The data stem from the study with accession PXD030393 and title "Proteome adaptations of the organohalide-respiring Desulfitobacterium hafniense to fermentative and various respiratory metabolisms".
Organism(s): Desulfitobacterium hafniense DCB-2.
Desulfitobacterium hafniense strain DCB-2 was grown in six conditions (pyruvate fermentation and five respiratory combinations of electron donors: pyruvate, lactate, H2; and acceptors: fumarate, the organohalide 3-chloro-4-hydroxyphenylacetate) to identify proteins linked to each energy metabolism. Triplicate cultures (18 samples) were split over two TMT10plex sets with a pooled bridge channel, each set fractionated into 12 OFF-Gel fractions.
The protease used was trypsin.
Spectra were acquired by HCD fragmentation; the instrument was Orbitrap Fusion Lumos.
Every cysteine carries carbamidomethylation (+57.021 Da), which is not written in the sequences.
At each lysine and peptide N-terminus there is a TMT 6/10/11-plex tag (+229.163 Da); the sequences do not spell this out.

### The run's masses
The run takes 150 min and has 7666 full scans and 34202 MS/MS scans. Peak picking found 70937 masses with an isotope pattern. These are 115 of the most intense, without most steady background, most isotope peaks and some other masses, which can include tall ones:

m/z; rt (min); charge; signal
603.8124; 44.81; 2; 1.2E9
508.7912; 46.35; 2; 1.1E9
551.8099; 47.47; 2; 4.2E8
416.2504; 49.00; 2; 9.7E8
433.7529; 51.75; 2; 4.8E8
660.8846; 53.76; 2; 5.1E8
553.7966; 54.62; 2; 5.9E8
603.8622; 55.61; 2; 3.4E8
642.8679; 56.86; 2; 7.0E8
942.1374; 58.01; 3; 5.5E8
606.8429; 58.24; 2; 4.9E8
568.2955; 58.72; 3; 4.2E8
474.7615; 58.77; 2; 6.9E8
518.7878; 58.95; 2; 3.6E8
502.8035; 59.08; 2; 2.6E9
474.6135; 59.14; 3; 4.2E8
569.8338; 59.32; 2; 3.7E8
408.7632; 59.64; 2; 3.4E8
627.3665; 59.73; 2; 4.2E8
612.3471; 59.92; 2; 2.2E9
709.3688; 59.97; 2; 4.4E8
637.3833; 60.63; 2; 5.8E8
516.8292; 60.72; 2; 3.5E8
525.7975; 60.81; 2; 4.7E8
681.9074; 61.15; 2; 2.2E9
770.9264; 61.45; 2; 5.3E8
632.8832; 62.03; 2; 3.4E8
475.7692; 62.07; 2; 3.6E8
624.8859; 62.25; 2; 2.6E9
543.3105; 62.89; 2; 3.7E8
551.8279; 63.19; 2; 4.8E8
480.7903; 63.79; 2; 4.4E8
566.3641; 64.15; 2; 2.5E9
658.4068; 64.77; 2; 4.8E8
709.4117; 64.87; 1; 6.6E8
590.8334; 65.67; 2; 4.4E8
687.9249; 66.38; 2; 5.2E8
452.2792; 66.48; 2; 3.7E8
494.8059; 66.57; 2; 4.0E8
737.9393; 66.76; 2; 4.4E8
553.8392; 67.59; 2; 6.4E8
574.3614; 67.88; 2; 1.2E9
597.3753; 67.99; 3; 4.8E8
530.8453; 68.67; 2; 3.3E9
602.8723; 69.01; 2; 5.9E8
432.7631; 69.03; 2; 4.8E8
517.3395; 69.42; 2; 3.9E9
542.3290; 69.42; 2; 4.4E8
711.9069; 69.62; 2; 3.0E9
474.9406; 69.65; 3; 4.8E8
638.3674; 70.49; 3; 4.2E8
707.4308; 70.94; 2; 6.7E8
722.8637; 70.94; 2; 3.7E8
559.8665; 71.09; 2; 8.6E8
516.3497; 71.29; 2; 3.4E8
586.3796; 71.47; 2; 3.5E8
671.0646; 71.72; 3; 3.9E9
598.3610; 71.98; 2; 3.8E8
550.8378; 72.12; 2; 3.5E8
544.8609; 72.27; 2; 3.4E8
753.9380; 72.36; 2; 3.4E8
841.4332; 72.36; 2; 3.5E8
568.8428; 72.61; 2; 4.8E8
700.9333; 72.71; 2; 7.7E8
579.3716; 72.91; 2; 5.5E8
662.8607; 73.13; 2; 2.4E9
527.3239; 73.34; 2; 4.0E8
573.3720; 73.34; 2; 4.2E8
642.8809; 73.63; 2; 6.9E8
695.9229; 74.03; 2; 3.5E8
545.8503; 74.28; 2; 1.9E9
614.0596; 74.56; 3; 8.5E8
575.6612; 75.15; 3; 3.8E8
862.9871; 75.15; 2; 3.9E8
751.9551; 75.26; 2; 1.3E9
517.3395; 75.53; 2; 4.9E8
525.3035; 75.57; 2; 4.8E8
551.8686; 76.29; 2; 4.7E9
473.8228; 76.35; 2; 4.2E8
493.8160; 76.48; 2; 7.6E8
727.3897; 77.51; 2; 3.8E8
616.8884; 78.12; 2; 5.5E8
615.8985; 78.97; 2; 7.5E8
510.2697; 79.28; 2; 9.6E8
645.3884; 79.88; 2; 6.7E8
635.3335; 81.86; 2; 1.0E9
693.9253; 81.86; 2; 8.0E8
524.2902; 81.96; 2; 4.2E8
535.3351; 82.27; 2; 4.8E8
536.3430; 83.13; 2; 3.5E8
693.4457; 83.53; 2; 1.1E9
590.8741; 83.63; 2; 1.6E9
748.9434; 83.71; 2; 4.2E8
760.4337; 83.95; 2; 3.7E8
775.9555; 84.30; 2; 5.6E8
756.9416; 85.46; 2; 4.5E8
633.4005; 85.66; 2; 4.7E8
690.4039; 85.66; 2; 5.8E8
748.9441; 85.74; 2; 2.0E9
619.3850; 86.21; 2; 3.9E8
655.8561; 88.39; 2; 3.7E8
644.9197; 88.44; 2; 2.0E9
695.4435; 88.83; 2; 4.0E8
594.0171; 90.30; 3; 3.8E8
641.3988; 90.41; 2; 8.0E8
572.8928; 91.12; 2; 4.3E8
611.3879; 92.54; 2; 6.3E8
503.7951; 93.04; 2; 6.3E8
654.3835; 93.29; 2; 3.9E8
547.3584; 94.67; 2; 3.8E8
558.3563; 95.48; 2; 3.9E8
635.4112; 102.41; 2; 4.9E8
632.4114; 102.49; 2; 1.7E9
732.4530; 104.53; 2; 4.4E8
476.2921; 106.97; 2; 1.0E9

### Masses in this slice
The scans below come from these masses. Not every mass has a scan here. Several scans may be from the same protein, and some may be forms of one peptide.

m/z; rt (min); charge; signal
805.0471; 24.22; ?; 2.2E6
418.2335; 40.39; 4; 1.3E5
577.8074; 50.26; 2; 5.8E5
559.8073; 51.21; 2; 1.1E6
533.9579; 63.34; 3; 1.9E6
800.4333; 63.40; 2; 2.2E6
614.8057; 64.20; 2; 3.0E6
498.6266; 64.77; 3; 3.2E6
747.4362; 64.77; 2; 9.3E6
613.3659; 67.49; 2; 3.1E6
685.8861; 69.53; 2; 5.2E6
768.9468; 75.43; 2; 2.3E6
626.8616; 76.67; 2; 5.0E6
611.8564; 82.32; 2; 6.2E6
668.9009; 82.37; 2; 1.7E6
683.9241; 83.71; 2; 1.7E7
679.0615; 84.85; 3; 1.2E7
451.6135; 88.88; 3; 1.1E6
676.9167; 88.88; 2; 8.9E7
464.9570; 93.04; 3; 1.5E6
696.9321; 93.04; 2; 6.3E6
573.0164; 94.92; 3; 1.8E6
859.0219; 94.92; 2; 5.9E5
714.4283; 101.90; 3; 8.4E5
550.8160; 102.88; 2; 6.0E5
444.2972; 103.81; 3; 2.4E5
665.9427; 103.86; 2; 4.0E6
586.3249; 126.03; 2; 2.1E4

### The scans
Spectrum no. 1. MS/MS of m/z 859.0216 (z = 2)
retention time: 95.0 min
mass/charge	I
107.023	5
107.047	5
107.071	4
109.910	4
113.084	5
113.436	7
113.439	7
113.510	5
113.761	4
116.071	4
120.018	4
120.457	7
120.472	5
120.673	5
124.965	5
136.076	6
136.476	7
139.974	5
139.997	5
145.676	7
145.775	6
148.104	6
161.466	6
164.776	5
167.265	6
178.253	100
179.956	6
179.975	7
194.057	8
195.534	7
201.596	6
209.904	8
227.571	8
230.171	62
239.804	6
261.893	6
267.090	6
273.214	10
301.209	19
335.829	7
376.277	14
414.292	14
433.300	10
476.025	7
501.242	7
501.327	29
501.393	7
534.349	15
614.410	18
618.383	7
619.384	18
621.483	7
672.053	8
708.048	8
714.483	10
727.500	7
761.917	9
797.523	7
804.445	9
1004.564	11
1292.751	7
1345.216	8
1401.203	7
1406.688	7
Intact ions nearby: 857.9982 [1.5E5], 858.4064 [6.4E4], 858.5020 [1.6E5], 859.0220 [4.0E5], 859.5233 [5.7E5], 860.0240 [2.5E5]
Peak identities: [(376.277, "y1 +K"), (433.300, "y2 +G"), (618.383, "y4 +GQ"), (804.445, "y6 +AD"), (1004.564, "y8 +TV"), (301.209, "b1 +A"), (414.292, "b2 +L"), (501.327, "b3 +S"), (614.410, "b4 +L"), (273.214, "a1"), (230.171, "tag ion")]
Potential peptides:
1) ALSLVTVADGQGK 99%
Source protein: Uncharacterized protein (Dhaf_2896, B8FYJ6)

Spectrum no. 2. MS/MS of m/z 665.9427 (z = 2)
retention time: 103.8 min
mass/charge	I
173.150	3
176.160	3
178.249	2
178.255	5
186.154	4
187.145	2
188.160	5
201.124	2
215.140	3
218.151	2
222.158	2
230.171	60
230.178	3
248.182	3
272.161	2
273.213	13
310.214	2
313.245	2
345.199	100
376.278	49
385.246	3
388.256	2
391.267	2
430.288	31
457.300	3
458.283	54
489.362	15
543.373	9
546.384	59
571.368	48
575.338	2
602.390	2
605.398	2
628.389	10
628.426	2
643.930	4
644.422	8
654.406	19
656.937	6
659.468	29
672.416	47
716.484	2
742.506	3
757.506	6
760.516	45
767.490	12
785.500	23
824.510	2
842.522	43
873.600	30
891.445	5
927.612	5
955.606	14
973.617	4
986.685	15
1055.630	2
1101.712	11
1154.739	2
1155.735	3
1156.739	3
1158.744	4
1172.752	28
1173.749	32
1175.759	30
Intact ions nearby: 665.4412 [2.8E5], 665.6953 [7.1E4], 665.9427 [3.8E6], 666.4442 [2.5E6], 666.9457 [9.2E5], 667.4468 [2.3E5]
Peak identities: [(376.278, "y1 +K"), (489.362, "y2 +I"), (546.384, "y3 +G"), (659.468, "y4 +L"), (760.516, "y5 +T"), (873.600, "y6 +L"), (986.685, "y7 +I"), (345.199, "b1 +D"), (458.283, "b2 +I"), (571.368, "b3 +L"), (672.416, "b4 +T"), (785.500, "b5 +L"), (842.522, "b6 +G"), (955.606, "b7 +I"), (742.506, "y5-H2O"), (654.406, "b4-H2O"), (767.490, "b5-H2O"), (824.510, "b6-H2O"), (430.288, "a2"), (543.373, "a3"), (644.422, "a4"), (757.506, "a5"), (927.612, "a7"), (656.937, "parent-H2O 2+"), (187.145, "int(LT-CO)"), (215.140, "int(LT)"), (272.161, "int(TLG)"), (385.246, "int(LTLG)"), (230.171, "tag ion")]
Potential peptides:
1) DILTLGIK 99%
Source protein: GCN5-related N-acetyltransferase (Dhaf_0240, B8G0N9)

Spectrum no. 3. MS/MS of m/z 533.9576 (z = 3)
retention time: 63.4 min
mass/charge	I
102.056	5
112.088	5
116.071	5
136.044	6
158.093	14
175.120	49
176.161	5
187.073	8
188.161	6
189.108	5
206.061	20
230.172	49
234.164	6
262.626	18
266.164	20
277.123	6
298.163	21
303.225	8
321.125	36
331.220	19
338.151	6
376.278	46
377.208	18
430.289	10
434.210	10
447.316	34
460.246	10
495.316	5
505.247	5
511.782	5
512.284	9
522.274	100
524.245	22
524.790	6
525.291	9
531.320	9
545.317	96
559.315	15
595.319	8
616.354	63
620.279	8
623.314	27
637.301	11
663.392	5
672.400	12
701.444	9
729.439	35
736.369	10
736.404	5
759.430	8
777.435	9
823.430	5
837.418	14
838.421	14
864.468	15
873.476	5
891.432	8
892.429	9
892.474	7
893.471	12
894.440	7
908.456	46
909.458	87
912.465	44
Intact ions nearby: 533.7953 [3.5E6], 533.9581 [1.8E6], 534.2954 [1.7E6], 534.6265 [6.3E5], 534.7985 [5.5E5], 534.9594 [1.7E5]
Peak identities: [(376.278, "y1 +K"), (447.316, "y2 +A"), (663.392, "y4 +ES"), (777.435, "y6 +GG"), (864.468, "y7 +S"), (377.208, "b1 +M[+15.9949]"), (524.245, "b2 +M[+15.9949]"), (623.314, "b3 +V"), (736.404, "b4 +L"), (823.430, "b5 +S"), (430.289, "y2-NH3"), (759.430, "y6-H2O"), (460.246, "b2-CH4SO"), (559.315, "b3-CH4SO"), (672.400, "b4-CH4SO"), (873.476, "b7-CH4SO"), (595.319, "a3"), (102.056, "immonium E"), (230.172, "tag ion")]
Potential peptides:
1) M[+15.9949]M[+15.9949]VLSGGESAK 99%
Source protein: ABC transporter related (Dhaf_3134, B8G096)

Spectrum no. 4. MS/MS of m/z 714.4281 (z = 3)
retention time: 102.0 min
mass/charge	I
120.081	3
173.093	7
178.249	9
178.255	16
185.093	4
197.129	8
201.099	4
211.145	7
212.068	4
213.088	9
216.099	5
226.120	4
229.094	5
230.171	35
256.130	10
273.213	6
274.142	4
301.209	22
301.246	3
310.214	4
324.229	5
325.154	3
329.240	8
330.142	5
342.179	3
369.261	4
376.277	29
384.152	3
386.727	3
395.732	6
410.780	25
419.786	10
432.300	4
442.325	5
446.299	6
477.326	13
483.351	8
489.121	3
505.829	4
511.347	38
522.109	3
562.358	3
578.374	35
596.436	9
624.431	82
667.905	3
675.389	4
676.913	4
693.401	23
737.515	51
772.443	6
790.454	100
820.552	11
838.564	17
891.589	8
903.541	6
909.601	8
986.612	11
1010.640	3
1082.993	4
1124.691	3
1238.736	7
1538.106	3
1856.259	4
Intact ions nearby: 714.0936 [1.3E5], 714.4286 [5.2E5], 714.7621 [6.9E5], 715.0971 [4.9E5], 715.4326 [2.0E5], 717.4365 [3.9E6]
Peak identities: [(376.277, "y1 +K"), (477.326, "y2 +T"), (578.374, "y3 +T"), (693.401, "y4 +D"), (790.454, "y5 +P"), (395.732, "y5 2+"), (903.541, "y6 +L"), (301.209, "b1 +A"), (511.347, "b3 +PI"), (624.431, "b4 +L"), (737.515, "b5 +L"), (838.564, "b6 +T"), (909.601, "b7 +A"), (1010.640, "b8 +T"), (1124.691, "b9 +N"), (1238.736, "b10 +N"), (675.389, "y4-H2O"), (772.443, "y5-H2O"), (386.727, "y5-H2O 2+"), (820.552, "b6-H2O"), (891.589, "b7-H2O"), (273.213, "a1"), (483.351, "a3"), (596.436, "a4"), (173.093, "int(TA)"), (185.093, "int(PD-CO)"), (201.099, "int(NN-CO)"), (211.145, "int(PI)"), (213.088, "int(PD)"), (216.099, "int(TN)"), (229.094, "int(NN)"), (256.130, "int(TAT-H2O)"), (274.142, "int(TAT)"), (324.229, "int(PIL)"), (330.142, "int(TNN)"), (342.179, "int(NNL)"), (230.171, "tag ion")]
Potential peptides:
1) APILLTATNNLPDTTK 99%
Source protein: Putative cell wall binding repeat 2-containing protein (Dhaf_4160, B8FTS6)

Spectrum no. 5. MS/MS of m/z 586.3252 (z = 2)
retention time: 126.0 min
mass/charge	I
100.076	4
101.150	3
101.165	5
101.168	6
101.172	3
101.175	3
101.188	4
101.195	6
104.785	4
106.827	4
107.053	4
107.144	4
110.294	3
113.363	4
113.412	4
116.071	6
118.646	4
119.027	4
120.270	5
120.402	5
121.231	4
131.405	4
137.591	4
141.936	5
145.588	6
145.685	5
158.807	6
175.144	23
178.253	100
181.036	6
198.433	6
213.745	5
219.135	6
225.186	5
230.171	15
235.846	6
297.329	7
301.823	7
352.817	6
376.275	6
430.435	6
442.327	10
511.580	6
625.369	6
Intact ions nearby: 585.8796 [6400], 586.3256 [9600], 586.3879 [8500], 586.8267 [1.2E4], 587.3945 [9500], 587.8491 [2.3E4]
Peak identities: none made
Potential peptides: unassigned

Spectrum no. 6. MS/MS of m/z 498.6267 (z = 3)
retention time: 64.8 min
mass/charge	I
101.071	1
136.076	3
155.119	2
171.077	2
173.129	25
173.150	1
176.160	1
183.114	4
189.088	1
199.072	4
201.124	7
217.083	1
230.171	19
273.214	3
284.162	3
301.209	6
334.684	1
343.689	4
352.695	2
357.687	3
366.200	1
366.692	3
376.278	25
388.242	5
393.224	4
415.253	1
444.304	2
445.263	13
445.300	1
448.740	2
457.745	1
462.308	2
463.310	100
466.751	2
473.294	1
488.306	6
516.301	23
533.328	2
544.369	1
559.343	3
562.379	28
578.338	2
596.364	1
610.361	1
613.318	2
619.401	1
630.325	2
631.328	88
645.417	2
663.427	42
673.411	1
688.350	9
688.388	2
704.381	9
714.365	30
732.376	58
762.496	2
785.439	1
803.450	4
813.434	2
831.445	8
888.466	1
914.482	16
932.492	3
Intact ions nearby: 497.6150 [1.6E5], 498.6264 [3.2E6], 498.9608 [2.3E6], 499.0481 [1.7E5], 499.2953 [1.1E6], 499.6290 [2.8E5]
Peak identities: [(376.278, "y1 +K"), (463.310, "y2 +S"), (562.379, "y3 +V"), (663.427, "y4 +T"), (762.496, "y5 +V"), (301.209, "b1 +A"), (388.242, "b2 +S"), (445.263, "b3 +G"), (516.301, "b4 +A"), (631.328, "b5 +D"), (732.376, "b6 +T"), (831.445, "b7 +V"), (932.492, "b8 +T"), (445.300, "y2-H2O"), (544.369, "y3-H2O"), (645.417, "y4-H2O"), (613.318, "b5-H2O"), (714.365, "b6-H2O"), (813.434, "b7-H2O"), (914.482, "b8-H2O"), (273.214, "a1"), (488.306, "a4"), (704.381, "a6"), (803.450, "a7"), (173.129, "int(TV-CO)"), (183.114, "int(TV-H2O)"), (189.088, "int(DT-CO)"), (199.072, "int(DT-H2O)"), (201.124, "int(TV)"), (217.083, "int(DT)"), (230.171, "tag ion")]
Potential peptides:
1) ASGADTVTVSK 99%
Source protein: Helicase domain protein (Dhaf_0637, B8FV56)

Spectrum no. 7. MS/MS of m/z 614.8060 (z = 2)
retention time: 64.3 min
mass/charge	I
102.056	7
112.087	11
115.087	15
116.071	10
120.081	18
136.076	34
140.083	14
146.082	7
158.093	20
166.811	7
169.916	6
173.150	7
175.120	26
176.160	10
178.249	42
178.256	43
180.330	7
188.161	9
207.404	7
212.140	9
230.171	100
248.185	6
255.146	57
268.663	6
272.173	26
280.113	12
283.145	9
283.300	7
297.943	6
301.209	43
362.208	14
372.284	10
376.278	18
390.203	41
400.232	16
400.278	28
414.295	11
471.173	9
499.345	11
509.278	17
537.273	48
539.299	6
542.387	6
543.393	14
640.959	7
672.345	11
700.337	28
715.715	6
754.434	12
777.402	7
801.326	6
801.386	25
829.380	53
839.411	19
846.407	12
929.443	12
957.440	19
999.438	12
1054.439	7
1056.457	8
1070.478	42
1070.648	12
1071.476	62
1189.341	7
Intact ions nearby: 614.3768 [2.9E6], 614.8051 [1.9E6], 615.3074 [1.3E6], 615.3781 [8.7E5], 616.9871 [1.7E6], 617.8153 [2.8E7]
Peak identities: [(175.120, "y1 +R"), (272.173, "y2 +P"), (400.232, "y3 +Q"), (839.411, "y6 +FYE"), (390.203, "b1 +C"), (537.273, "b2 +F"), (700.337, "b3 +Y"), (829.380, "b4 +E"), (957.440, "b5 +Q"), (158.093, "y1-NH3"), (255.146, "y2-NH3"), (362.208, "a1"), (509.278, "a2"), (672.345, "a3"), (801.386, "a4"), (929.443, "a5"), (102.056, "immonium E"), (112.087, "immonium R-NH3"), (120.081, "immonium F"), (136.076, "immonium Y"), (230.171, "tag ion")]
Potential peptides:
1) CFYEQPR 99%
Source protein: Phospho-2-dehydro-3-deoxyheptonate aldolase (Dhaf_2517, B8FUD1)

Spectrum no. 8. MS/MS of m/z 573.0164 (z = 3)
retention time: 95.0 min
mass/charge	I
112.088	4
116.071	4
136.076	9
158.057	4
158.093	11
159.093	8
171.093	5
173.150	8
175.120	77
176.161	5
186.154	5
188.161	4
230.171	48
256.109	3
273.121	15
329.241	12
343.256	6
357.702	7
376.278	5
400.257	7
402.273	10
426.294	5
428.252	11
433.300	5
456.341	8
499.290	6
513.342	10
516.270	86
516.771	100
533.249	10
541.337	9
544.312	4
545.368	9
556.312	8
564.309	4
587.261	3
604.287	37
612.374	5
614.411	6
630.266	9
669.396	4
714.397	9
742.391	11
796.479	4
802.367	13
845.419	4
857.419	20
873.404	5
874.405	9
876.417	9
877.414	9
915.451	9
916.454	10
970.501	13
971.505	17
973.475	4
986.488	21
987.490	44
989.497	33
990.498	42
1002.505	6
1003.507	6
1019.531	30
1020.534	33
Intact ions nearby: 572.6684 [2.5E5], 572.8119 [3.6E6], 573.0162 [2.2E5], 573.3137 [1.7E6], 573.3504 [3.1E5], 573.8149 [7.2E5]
Same neutral mass as scan 1, at another charge and at about the same time. The peaks in common include that scan's b4, y1 and y2.
Peak identities: [(376.278, "y1 +K"), (433.300, "y2 +G"), (614.411, "b4"), (230.171, "tag ion")]
Potential peptides:
1) ALSLVTVADGQGK 55%
2) another sequence or form 45%
Source protein: Uncharacterized protein (Dhaf_2896, B8FYJ6), if the peptide is right

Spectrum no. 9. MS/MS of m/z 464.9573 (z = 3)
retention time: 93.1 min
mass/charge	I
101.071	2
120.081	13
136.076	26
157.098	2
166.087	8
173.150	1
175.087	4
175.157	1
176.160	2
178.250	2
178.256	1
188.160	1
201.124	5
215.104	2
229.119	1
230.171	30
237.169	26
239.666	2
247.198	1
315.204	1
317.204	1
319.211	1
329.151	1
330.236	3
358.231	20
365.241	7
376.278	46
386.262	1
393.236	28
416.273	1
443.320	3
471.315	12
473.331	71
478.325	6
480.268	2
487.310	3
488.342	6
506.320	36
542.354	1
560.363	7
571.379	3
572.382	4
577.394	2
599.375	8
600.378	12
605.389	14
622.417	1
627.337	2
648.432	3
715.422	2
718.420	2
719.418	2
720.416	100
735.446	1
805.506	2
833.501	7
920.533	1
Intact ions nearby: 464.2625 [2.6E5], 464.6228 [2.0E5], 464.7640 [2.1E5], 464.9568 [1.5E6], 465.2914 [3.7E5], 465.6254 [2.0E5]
Peak identities: [(376.278, "y1 +K"), (473.331, "y2 +P"), (237.169, "y2 2+"), (560.363, "y3 +S"), (393.236, "b1 +Y"), (506.320, "b2 +I"), (605.389, "b3 +V"), (720.416, "b4 +D"), (833.501, "b5 +L"), (920.533, "b6 +S"), (542.354, "y3-H2O"), (365.241, "a1"), (478.325, "a2"), (577.394, "a3"), (805.506, "a5"), (201.124, "int(LS)"), (215.104, "int(VD)"), (229.119, "int(DL)"), (136.076, "immonium Y"), (230.171, "tag ion")]
Potential peptides:
1) YIVDLSPK 99%
Source protein: Nicotinate phosphoribosyltransferase (Dhaf_0797, B8FWX4)

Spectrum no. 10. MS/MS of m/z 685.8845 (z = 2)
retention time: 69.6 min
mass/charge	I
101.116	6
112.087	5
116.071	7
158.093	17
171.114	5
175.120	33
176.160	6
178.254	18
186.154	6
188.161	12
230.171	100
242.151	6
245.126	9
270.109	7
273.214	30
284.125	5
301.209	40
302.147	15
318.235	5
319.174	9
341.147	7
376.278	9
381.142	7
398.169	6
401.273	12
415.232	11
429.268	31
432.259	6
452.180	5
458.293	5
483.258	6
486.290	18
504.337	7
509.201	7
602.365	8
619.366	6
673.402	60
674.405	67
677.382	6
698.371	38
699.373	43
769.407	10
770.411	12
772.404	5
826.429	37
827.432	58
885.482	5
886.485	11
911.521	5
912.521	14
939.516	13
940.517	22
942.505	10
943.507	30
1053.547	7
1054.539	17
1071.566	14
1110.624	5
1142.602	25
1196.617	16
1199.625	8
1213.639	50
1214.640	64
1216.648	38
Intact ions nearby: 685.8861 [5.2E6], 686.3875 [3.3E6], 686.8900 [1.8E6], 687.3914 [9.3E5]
Peak identities: [(175.120, "y1 +R"), (319.174, "y3 +GS"), (432.259, "y4 +L"), (602.365, "y6 +GI"), (673.402, "y7 +A"), (885.482, "y9 +PD"), (942.505, "y10 +G"), (301.209, "b1 +A"), (429.268, "b2 +Q"), (486.290, "b3 +G"), (698.371, "b5 +PD"), (769.407, "b6 +A"), (826.429, "b7 +G"), (939.516, "b8 +I"), (158.093, "y1-NH3"), (245.126, "y2-NH3"), (302.147, "y3-NH3"), (415.232, "y4-NH3"), (1053.547, "y11-NH3"), (273.214, "a1"), (401.273, "a2"), (458.293, "a3"), (911.521, "a8"), (242.151, "int(AGI)"), (270.109, "int(GPD)"), (284.125, "int(PDA)"), (341.147, "int(GPDA)"), (398.169, "int(QGPD)"), (112.087, "immonium R-NH3"), (230.171, "tag ion")]
Potential peptides:
1) AQGPDAGILGSR 99%
Source protein: Nicotinate phosphoribosyltransferase (Dhaf_0797, B8FWX4)

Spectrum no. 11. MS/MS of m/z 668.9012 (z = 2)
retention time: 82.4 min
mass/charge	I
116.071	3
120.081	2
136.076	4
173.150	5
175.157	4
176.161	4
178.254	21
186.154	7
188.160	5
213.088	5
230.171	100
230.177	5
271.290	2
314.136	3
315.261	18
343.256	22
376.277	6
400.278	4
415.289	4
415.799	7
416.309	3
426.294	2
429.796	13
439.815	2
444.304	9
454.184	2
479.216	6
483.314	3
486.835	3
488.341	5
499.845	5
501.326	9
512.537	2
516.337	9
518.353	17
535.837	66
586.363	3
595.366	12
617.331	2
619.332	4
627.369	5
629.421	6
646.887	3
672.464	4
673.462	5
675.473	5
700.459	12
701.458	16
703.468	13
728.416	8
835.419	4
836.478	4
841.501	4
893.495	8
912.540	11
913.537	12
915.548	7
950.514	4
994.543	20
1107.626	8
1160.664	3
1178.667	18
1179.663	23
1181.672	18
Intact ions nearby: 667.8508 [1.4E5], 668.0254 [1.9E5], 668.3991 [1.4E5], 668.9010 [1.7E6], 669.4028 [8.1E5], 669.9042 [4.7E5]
Peak identities: [(479.216, "y4"), (836.478, "y5 +K"), (893.495, "y6 +G"), (994.543, "y7 +T"), (343.256, "b1 +L"), (444.304, "b2 +T"), (501.326, "b3 +G"), (429.796, "b4 2+ +K"), (535.837, "b6 2+ +PD"), (586.363, "b7 2+ +T"), (426.294, "b2-H2O"), (483.314, "b3-H2O"), (315.261, "a1"), (416.309, "a2"), (314.136, "int(PDT)"), (516.337, "int(TGK)"), (627.369, "int(GKPD)"), (120.081, "immonium F"), (230.171, "tag ion")]
Potential peptides:
1) LTGKPDTF 99%
Source protein: Helicase domain protein (Dhaf_0637, B8FV56)

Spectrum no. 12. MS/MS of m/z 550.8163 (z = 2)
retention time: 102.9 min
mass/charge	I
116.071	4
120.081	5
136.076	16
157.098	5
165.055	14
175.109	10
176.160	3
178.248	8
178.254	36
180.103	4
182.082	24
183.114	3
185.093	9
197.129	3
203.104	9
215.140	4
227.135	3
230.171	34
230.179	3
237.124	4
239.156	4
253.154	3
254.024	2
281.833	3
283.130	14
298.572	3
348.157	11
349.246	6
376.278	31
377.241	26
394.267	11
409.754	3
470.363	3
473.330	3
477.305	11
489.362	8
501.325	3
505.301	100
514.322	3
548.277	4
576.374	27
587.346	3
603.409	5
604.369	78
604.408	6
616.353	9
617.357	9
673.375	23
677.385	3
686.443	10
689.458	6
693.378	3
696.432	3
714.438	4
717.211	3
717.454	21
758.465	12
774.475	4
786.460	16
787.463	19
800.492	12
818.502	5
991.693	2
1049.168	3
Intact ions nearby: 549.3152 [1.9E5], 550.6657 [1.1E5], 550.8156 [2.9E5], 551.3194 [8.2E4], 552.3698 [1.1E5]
Peak identities: [(182.082, "y1 +Y"), (283.130, "y2 +T"), (377.241, "b1 +F"), (505.301, "b2 +Q"), (604.369, "b3 +V"), (717.454, "b4 +I"), (818.502, "b5 +T"), (587.346, "b3-NH3"), (800.492, "b5-H2O"), (349.246, "a1"), (477.305, "a2"), (576.374, "a3"), (689.458, "a4"), (175.109, "int(TT-CO)"), (185.093, "int(TT-H2O)"), (197.129, "int(IT-H2O)"), (203.104, "int(TT)"), (215.140, "int(IT)"), (120.081, "immonium F"), (136.076, "immonium Y"), (230.171, "tag ion")]
Potential peptides:
1) FQVITTY 99%
Source protein: Putative amidase domain-containing protein (Dhaf_2504, B8FUB8)

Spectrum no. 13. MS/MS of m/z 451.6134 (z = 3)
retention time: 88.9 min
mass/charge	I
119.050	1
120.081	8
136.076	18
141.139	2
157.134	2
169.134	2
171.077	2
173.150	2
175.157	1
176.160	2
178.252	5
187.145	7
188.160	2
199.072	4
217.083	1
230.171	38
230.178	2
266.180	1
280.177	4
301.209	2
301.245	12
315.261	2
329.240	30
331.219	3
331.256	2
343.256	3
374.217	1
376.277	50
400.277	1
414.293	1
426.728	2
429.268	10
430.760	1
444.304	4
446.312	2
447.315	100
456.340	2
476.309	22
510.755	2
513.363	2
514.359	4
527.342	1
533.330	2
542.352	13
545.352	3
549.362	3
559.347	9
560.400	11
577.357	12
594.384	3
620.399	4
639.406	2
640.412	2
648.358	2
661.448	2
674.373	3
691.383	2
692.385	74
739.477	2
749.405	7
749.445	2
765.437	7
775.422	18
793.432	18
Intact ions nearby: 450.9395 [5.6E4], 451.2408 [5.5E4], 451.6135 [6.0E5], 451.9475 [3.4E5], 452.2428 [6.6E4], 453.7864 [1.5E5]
Peak identities: [(376.277, "y1 +K"), (447.315, "y2 +A"), (560.400, "y3 +L"), (661.448, "y4 +T"), (329.240, "b1 +V"), (476.309, "b2 +F"), (577.357, "b3 +T"), (692.385, "b4 +D"), (793.432, "b5 +T"), (559.347, "b3-H2O"), (674.373, "b4-H2O"), (775.422, "b5-H2O"), (301.245, "a1"), (549.362, "a3"), (765.437, "a5"), (199.072, "int(TD-H2O)"), (217.083, "int(TD)"), (120.081, "immonium F"), (230.171, "tag ion")]
Potential peptides:
1) VFTDTLAK 99%
Source protein: Aspartate--tRNA(Asp/Asn) ligase (aspS, B8FQR6)

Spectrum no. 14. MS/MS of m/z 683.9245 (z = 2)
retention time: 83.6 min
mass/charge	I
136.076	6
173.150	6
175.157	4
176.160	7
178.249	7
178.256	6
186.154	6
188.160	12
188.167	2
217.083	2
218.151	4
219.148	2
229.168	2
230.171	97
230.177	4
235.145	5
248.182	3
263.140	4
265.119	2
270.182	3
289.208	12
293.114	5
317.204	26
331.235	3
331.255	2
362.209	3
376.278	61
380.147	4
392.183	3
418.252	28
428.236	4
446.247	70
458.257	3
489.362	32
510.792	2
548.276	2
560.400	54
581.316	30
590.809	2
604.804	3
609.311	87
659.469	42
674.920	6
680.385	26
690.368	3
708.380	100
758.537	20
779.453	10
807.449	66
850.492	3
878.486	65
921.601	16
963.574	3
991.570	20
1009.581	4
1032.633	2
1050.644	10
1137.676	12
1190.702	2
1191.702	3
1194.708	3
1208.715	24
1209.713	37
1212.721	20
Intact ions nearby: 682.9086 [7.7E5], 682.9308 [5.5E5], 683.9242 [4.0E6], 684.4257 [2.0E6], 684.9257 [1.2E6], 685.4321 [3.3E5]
Peak identities: [(376.278, "y1 +K"), (489.362, "y2 +I"), (560.400, "y3 +A"), (659.469, "y4 +V"), (758.537, "y5 +V"), (921.601, "y6 +Y"), (1050.644, "y7 +E"), (317.204, "b1 +S"), (446.247, "b2 +E"), (609.311, "b3 +Y"), (708.380, "b4 +V"), (807.449, "b5 +V"), (878.486, "b6 +A"), (991.570, "b7 +I"), (1032.633, "y7-H2O"), (428.236, "b2-H2O"), (690.368, "b4-H2O"), (289.208, "a1"), (418.252, "a2"), (581.316, "a3"), (680.385, "a4"), (779.453, "a5"), (850.492, "a6"), (963.574, "a7"), (674.920, "parent-H2O 2+"), (235.145, "int(YV-CO)"), (263.140, "int(YV)"), (265.119, "int(EY-CO)"), (270.182, "int(VVA)"), (293.114, "int(EY)"), (362.209, "int(YVV)"), (392.183, "int(EYV)"), (136.076, "immonium Y"), (230.171, "tag ion")]
Potential peptides:
1) SEYVVAIK 99%
Source protein: Aspartate--tRNA(Asp/Asn) ligase (aspS, B8FQR6)

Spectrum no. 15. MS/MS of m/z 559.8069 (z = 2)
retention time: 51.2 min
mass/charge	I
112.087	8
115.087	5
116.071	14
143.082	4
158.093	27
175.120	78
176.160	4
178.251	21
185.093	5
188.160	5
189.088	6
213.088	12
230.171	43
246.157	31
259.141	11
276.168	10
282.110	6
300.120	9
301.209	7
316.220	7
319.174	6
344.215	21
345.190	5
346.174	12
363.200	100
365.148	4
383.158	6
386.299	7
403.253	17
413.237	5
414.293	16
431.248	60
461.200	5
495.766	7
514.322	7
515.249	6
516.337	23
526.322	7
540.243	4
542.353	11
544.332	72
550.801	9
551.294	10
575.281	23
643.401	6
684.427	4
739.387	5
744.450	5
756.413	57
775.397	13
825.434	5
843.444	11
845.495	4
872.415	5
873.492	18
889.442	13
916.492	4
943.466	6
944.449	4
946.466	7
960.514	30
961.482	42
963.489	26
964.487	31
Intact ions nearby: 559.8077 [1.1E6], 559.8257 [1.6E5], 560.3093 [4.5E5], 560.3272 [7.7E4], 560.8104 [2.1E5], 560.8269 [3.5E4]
Peak identities: [(175.120, "y1 +R"), (276.168, "y2 +T"), (363.200, "y3 +S"), (575.281, "y5 +PD"), (775.397, "y7 +SL"), (344.215, "b1 +N"), (431.248, "b2 +S"), (544.332, "b3 +L"), (756.413, "b5 +PD"), (843.444, "b6 +S"), (158.093, "y1-NH3"), (259.141, "y2-NH3"), (345.190, "y3-H2O"), (346.174, "y3-NH3"), (461.200, "y4-NH3"), (413.237, "b2-H2O"), (526.322, "b3-H2O"), (739.387, "b5-NH3"), (825.434, "b6-H2O"), (316.220, "a1"), (403.253, "a2"), (516.337, "a3"), (550.801, "parent-H2O 2+"), (551.294, "parent-NH3 2+"), (185.093, "int(PD-CO)"), (189.088, "int(ST)"), (213.088, "int(PD)"), (282.110, "int(PDS-H2O)"), (300.120, "int(PDS)"), (112.087, "immonium R-NH3"), (230.171, "tag ion")]
Potential peptides:
1) NSLPDSTR 99%
Source protein: Putative cell wall binding repeat 2-containing protein (Dhaf_4160, B8FTS6)

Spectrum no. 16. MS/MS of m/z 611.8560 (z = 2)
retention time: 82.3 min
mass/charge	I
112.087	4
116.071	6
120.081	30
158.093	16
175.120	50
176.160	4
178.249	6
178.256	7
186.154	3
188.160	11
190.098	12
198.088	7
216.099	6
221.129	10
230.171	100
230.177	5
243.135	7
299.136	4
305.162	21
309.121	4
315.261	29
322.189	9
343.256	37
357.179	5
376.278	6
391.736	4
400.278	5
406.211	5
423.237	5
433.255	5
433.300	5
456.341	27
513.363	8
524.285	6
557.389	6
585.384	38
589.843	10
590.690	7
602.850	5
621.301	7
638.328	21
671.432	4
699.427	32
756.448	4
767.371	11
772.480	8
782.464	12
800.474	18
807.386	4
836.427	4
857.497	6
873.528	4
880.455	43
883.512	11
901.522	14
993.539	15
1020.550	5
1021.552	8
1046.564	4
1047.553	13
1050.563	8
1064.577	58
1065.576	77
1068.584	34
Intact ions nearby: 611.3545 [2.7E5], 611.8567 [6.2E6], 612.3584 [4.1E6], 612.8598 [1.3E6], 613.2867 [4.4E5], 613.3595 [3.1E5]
Peak identities: [(175.120, "y1 +R"), (322.189, "y2 +F"), (423.237, "y3 +T"), (524.285, "y4 +T"), (638.328, "y5 +N"), (767.371, "y6 +E"), (880.455, "y7 +L"), (343.256, "b1 +I"), (456.341, "b2 +L"), (585.384, "b3 +E"), (699.427, "b4 +N"), (800.474, "b5 +T"), (901.522, "b6 +T"), (158.093, "y1-NH3"), (305.162, "y2-NH3"), (406.211, "y3-NH3"), (621.301, "y5-NH3"), (782.464, "b5-H2O"), (883.512, "b6-H2O"), (315.261, "a1"), (557.389, "a3"), (671.432, "a4"), (772.480, "a5"), (873.528, "a6"), (602.850, "parent-H2O 2+"), (198.088, "int(NT-H2O)"), (216.099, "int(NT)"), (243.135, "int(LE)"), (357.179, "int(LEN)"), (112.087, "immonium R-NH3"), (120.081, "immonium F"), (230.171, "tag ion")]
Potential peptides:
1) ILENTTFR 99%
Source protein: ABC transporter related (Dhaf_3134, B8G096)

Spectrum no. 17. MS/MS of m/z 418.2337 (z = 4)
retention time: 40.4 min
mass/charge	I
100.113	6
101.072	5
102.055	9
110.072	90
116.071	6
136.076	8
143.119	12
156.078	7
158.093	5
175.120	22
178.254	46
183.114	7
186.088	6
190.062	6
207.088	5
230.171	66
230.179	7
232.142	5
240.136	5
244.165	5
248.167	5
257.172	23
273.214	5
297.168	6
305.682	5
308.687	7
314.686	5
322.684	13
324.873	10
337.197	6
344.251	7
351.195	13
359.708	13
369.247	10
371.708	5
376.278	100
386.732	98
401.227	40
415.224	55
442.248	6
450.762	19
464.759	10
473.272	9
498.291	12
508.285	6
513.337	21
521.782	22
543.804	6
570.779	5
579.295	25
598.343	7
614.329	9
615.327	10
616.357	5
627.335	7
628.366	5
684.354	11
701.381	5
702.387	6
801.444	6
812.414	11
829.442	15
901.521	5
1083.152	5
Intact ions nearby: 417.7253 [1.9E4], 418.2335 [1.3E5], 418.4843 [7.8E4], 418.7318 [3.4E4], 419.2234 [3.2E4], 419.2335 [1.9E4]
Peak identities: [(376.278, "y1 +K"), (513.337, "y2 +H"), (257.172, "y2 2+"), (628.366, "y3 +D"), (314.686, "y3 2+"), (371.708, "y4 2+ +N"), (322.684, "b3 2+ +REE"), (701.381, "b4 +G"), (351.195, "b4 2+"), (829.442, "b5 +Q"), (415.224, "b5 2+"), (464.759, "b6 2+ +V"), (521.782, "b7 2+ +N"), (579.295, "b8 2+ +D"), (305.682, "y3-H2O 2+"), (498.291, "b2-NH3"), (627.335, "b3-NH3"), (684.354, "b4-NH3"), (812.414, "b5-NH3"), (570.779, "b8-NH3 2+"), (801.444, "a5"), (158.093, "int(GQ-CO)"), (186.088, "int(GQ)"), (101.072, "immonium Q"), (102.055, "immonium E"), (110.072, "immonium H"), (230.171, "tag ion")]
Potential peptides:
1) REEGQVNDHK 99%
Source protein: DnaA N-terminal domain-containing protein (Dhaf_1987, B8FRB2)

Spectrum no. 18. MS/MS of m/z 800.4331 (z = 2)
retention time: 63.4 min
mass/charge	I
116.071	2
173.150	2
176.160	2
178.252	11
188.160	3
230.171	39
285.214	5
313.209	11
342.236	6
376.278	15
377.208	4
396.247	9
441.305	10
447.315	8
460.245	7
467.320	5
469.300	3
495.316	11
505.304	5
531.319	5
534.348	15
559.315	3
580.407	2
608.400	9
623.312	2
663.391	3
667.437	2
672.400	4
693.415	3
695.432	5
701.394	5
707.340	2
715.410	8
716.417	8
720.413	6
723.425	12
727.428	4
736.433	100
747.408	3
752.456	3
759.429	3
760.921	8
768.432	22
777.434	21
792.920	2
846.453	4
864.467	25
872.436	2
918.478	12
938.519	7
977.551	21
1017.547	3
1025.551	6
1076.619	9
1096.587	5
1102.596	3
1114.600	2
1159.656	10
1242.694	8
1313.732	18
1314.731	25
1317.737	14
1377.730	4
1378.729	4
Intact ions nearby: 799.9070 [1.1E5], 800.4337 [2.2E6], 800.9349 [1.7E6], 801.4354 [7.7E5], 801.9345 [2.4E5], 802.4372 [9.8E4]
Same neutral mass as scan 3, in a different charge state and at about the same time. Shared peaks include scan 3's b1, b3, y1, y2, y4, y6 and y7.
Peak identities: [(376.278, "y1 +K"), (447.315, "y2 +A"), (534.348, "y3 +S"), (663.391, "y4 +E"), (720.413, "y5 +G"), (777.434, "y6 +G"), (864.467, "y7 +S"), (977.551, "y8 +L"), (1076.619, "y9 +V"), (377.208, "b1 +M[+15.9949]"), (623.312, "b3 +M[+15.9949]V"), (759.429, "y6-H2O"), (846.453, "y7-H2O"), (1159.656, "y10-CH4SO"), (460.245, "b2-CH4SO"), (559.315, "b3-CH4SO"), (672.400, "b4-CH4SO"), (768.432, "parent-CH4SO 2+"), (230.171, "tag ion")]
Potential peptides:
1) M[+15.9949]M[+15.9949]VLSGGESAK 99%
Source protein: ABC transporter related (Dhaf_3134, B8G096)

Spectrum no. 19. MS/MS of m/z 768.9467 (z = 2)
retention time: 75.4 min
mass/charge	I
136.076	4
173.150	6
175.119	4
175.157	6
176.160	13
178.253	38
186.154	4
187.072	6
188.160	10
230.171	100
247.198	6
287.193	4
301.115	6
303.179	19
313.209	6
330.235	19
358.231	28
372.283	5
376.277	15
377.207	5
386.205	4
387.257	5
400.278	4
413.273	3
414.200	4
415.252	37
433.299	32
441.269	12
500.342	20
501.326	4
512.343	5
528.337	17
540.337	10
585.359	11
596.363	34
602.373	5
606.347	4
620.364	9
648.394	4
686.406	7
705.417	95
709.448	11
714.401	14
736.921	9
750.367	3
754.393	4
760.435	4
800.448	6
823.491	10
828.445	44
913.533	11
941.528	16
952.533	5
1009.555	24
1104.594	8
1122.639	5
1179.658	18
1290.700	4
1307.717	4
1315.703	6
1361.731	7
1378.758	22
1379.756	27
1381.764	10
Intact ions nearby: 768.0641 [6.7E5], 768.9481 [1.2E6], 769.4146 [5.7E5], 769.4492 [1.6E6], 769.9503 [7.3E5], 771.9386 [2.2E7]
Peak identities: [(376.277, "y1 +K"), (433.299, "y2 +G"), (596.363, "y3 +Y"), (709.448, "y4 +I"), (823.491, "y5 +N"), (952.533, "y6 +E"), (1009.555, "y7 +G"), (1122.639, "y8 +I"), (1179.658, "y9 +G"), (358.231, "b1 +Q"), (415.252, "b2 +G"), (528.337, "b3 +I"), (585.359, "b4 +G"), (714.401, "b5 +E"), (828.445, "b6 +N"), (941.528, "b7 +I"), (1104.594, "b8 +Y"), (330.235, "a1"), (387.257, "a2"), (500.342, "a3"), (686.406, "a5"), (800.448, "a6"), (913.533, "a7"), (760.435, "parent-NH3 2+"), (187.072, "int(GE)"), (301.115, "int(GEN)"), (414.200, "int(IGEN)"), (136.076, "immonium Y"), (230.171, "tag ion")]
Potential peptides:
1) QGIGENIYGK 99%
Source protein: Phospho-2-dehydro-3-deoxyheptonate aldolase (Dhaf_2517, B8FUD1)

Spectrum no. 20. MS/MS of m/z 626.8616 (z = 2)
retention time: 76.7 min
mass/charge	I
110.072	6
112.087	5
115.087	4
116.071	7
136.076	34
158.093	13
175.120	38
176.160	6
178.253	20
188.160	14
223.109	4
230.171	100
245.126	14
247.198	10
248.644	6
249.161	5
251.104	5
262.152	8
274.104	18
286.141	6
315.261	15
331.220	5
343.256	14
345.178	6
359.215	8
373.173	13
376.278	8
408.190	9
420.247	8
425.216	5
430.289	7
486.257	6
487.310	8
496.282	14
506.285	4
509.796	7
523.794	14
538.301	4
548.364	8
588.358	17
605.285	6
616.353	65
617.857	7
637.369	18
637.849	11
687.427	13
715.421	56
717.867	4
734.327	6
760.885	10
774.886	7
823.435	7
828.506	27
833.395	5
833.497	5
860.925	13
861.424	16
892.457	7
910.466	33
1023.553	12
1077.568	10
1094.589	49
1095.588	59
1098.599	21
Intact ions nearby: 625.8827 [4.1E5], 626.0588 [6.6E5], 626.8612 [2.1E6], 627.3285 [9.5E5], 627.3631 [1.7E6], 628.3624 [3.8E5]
Peak identities: [(175.120, "y1 +R"), (262.152, "y2 +S"), (425.216, "y3 +Y"), (538.301, "y4 +L"), (637.369, "y5 +V"), (823.435, "y7 +GE"), (910.466, "y8 +S"), (343.256, "b1 +I"), (430.289, "b2 +S"), (487.310, "b3 +G"), (616.353, "b4 +E"), (715.421, "b5 +V"), (828.506, "b6 +L"), (158.093, "y1-NH3"), (245.126, "y2-NH3"), (408.190, "y3-NH3"), (892.457, "y8-H2O"), (315.261, "a1"), (588.358, "a4"), (687.427, "a5"), (617.857, "parent-H2O 2+"), (223.109, "int(YS-CO)"), (251.104, "int(YS)"), (274.104, "int(SGE)"), (286.141, "int(GEV)"), (373.173, "int(SGEV)"), (112.087, "immonium R-NH3"), (136.076, "immonium Y"), (230.171, "tag ion")]
Potential peptides:
1) ISGEVLYSR 99%
Source protein: Phospho-2-dehydro-3-deoxyheptonate aldolase (Dhaf_2517, B8FUD1)

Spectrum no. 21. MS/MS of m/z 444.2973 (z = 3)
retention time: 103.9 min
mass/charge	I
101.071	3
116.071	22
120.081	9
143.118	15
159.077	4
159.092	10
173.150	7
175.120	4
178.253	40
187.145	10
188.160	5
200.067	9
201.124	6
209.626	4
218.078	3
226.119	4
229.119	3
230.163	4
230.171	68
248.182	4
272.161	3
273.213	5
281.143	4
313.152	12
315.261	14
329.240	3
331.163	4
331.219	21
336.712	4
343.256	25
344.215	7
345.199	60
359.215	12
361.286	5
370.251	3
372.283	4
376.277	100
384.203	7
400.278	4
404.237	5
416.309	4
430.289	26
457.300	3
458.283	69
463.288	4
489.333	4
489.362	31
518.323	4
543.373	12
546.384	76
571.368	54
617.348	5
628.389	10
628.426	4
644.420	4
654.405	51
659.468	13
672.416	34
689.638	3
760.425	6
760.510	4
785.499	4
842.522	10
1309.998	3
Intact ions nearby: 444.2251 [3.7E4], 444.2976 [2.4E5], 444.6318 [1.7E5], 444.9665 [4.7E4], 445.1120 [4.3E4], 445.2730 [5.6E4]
Same neutral mass as scan 2, in a different charge state and at about the same time. Recurring here: that scan's b4, b5, b6, y1, y2, y3, y4 and y5.
Peak identities: [(376.277, "y1 +K"), (489.362, "y2 +I"), (546.384, "y3 +G"), (659.468, "y4 +L"), (760.510, "y5 +T"), (345.199, "b1 +D"), (458.283, "b2 +I"), (571.368, "b3 +L"), (672.416, "b4 +T"), (785.499, "b5 +L"), (842.522, "b6 +G"), (654.405, "b4-H2O"), (430.289, "a2"), (543.373, "a3"), (644.420, "a4"), (272.161, "int(TLG)"), (230.171, "tag ion")]
Potential peptides:
1) DILTLGIK 99%
Source protein: GCN5-related N-acetyltransferase (Dhaf_0240, B8G0N9)

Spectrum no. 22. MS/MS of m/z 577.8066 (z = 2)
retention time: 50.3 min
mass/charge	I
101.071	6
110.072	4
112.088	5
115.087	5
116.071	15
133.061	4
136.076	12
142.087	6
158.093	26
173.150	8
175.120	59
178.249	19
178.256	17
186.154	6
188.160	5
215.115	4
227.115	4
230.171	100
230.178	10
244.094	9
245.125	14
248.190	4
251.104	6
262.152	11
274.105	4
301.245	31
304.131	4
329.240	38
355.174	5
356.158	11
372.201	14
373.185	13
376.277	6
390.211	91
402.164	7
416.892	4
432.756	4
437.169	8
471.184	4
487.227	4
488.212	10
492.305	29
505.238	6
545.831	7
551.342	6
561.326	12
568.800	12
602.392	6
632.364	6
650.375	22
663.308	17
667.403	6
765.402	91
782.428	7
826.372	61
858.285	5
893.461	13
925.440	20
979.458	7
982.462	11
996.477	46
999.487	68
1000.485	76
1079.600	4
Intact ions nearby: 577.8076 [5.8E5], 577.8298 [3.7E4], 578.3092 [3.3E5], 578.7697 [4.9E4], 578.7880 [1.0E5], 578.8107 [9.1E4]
Peak identities: [(175.120, "y1 +R"), (262.152, "y2 +S"), (390.211, "y3 +Q"), (505.238, "y4 +D"), (663.308, "y6 +SA"), (826.372, "y7 +Y"), (329.240, "b1 +V"), (492.305, "b2 +Y"), (650.375, "b4 +SA"), (765.402, "b5 +D"), (893.461, "b6 +Q"), (158.093, "y1-NH3"), (245.125, "y2-NH3"), (372.201, "y3-H2O"), (373.185, "y3-NH3"), (487.227, "y4-H2O"), (488.212, "y4-NH3"), (561.326, "b3-H2O"), (632.364, "b4-H2O"), (301.245, "a1"), (551.342, "a3"), (568.800, "parent-H2O 2+"), (244.094, "int(DQ)"), (251.104, "int(YS)"), (274.105, "int(SAD)"), (402.164, "int(SADQ)"), (437.169, "int(YSAD)"), (101.071, "immonium Q"), (112.088, "immonium R-NH3"), (136.076, "immonium Y"), (230.171, "tag ion")]
Potential peptides:
1) VYSADQSR 99%
Source protein: Putative amidase domain-containing protein (Dhaf_2504, B8FUB8)

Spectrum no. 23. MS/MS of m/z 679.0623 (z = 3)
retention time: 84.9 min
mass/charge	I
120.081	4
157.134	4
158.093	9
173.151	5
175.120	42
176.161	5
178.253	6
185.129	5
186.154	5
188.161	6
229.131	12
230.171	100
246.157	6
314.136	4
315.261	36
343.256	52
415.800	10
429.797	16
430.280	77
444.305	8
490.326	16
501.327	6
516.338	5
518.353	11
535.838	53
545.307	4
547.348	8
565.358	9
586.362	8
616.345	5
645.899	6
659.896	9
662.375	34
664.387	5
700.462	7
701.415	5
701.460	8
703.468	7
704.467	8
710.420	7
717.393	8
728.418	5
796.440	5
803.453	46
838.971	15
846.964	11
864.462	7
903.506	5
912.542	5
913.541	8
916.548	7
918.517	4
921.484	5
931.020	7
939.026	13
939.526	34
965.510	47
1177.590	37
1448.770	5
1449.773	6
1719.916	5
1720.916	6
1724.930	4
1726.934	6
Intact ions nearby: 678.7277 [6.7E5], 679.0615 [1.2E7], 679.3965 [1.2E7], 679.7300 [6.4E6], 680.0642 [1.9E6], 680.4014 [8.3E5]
Against scan 11, the neutral mass is about 698.38 Da heavier. Recurring here: that scan's b1, b2, b3, b4 2+, b6 2+ and b7 2+. Shifted by that mass: that scan's y4 to 1177.590 (y11 here).
Peak identities: [(175.120, "y1 +R"), (246.157, "y2 +A"), (430.280, "y4 +AL"), (545.307, "y5 +D"), (616.345, "y6 +A"), (717.393, "y7 +T"), (864.462, "y8 +F"), (965.510, "y9 +T"), (1177.590, "y11 +PD"), (796.440, "y13 2+ +GK"), (846.964, "y14 2+ +T"), (343.256, "b1 +L"), (444.305, "b2 +T"), (501.327, "b3 +G"), (429.797, "b4 2+ +K"), (535.838, "b6 2+ +PD"), (586.362, "b7 2+ +T"), (659.896, "b8 2+ +F"), (710.420, "b9 2+ +T"), (803.453, "b11 2+ +AD"), (838.971, "b12 2+ +A"), (158.093, "y1-NH3"), (229.131, "y2-NH3"), (701.415, "b9-H2O 2+"), (315.261, "a1"), (157.134, "int(AL-CO)"), (185.129, "int(AL)"), (314.136, "int(PDT)"), (516.338, "int(TGK)"), (120.081, "immonium F"), (230.171, "tag ion")]
Potential peptides:
1) LTGKPDTFTADALAR 99%
Source protein: Helicase domain protein (Dhaf_0637, B8FV56)

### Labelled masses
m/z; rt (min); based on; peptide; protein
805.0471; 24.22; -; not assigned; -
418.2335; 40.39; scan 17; REEGQVNDHK; DnaA N-terminal domain-containing protein (B8FRB2)
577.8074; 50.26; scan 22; VYSADQSR; Putative amidase domain-containing protein (B8FUB8)
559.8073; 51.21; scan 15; NSLPDSTR; Putative cell wall binding repeat 2-containing protein (B8FTS6)
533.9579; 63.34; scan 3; M[+15.9949]M[+15.9949]VLSGGESAK; ABC transporter related (B8G096)
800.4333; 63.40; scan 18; M[+15.9949]M[+15.9949]VLSGGESAK; ABC transporter related (B8G096)
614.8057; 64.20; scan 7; CFYEQPR; Phospho-2-dehydro-3-deoxyheptonate aldolase (B8FUD1)
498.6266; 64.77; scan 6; ASGADTVTVSK; Helicase domain protein (B8FV56)
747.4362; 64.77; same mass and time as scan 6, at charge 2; ASGADTVTVSK; Helicase domain protein (B8FV56)
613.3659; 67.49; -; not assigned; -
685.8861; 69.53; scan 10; AQGPDAGILGSR; Nicotinate phosphoribosyltransferase (B8FWX4)
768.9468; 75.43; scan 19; QGIGENIYGK; Phospho-2-dehydro-3-deoxyheptonate aldolase (B8FUD1)
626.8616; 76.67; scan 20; ISGEVLYSR; Phospho-2-dehydro-3-deoxyheptonate aldolase (B8FUD1)
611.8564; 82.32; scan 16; ILENTTFR; ABC transporter related (B8G096)
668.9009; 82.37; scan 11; LTGKPDTF; Helicase domain protein (B8FV56)
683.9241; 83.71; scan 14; SEYVVAIK; aspS
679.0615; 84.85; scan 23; LTGKPDTFTADALAR; Helicase domain protein (B8FV56)
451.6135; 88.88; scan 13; VFTDTLAK; aspS
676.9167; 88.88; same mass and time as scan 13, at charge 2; VFTDTLAK; aspS
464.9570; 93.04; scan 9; YIVDLSPK; Nicotinate phosphoribosyltransferase (B8FWX4)
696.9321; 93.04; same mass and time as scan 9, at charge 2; YIVDLSPK; Nicotinate phosphoribosyltransferase (B8FWX4)
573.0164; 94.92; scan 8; ALSLVTVADGQGK (uncertain); Uncharacterized protein (B8FYJ6), if the peptide is right
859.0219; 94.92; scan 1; ALSLVTVADGQGK; Uncharacterized protein (B8FYJ6)
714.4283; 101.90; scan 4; APILLTATNNLPDTTK; Putative cell wall binding repeat 2-containing protein (B8FTS6)
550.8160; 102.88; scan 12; FQVITTY; Putative amidase domain-containing protein (B8FUB8)
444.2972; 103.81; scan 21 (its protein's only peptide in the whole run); DILTLGIK; GCN5-related N-acetyltransferase (B8G0N9) (rests on one peptide)
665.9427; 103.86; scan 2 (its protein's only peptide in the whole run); DILTLGIK; GCN5-related N-acetyltransferase (B8G0N9) (rests on one peptide)
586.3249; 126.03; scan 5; not assigned; -

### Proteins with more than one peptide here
- Scans 3, 16 and 18: 2 peptides of ABC transporter related (Dhaf_3134, B8G096). These scans cover residues 18-25 and 438-448 of its 518 residues.
- Scans 4 and 15: 2 peptides of Putative cell wall binding repeat 2-containing protein (Dhaf_4160, B8FTS6). These scans cover residues 78-93 and 184-191 of its 326 residues.
- Scans 6, 11 and 23: 3 peptides of Helicase domain protein (Dhaf_0637, B8FV56). These scans cover residues 1022-1036 and 1095-1105 of its 1168 residues.
- Scans 7, 19 and 20: 3 peptides of Phospho-2-dehydro-3-deoxyheptonate aldolase (Dhaf_2517, B8FUD1). These scans cover residues 271-286 and 310-319 of its 342 residues.
- Scans 9 and 10: 2 peptides of Nicotinate phosphoribosyltransferase (Dhaf_0797, B8FWX4). These scans cover residues 159-170 and 452-459 of its 485 residues.
- Scans 12 and 22: 2 peptides of Putative amidase domain-containing protein (Dhaf_2504, B8FUB8). These scans cover residues 113-119 and 362-369 of its 406 residues.
- Scans 13 and 14: 2 peptides of Aspartate--tRNA(Asp/Asn) ligase (aspS, B8FQR6). These scans cover residues 68-75 and 312-319 of its 592 residues.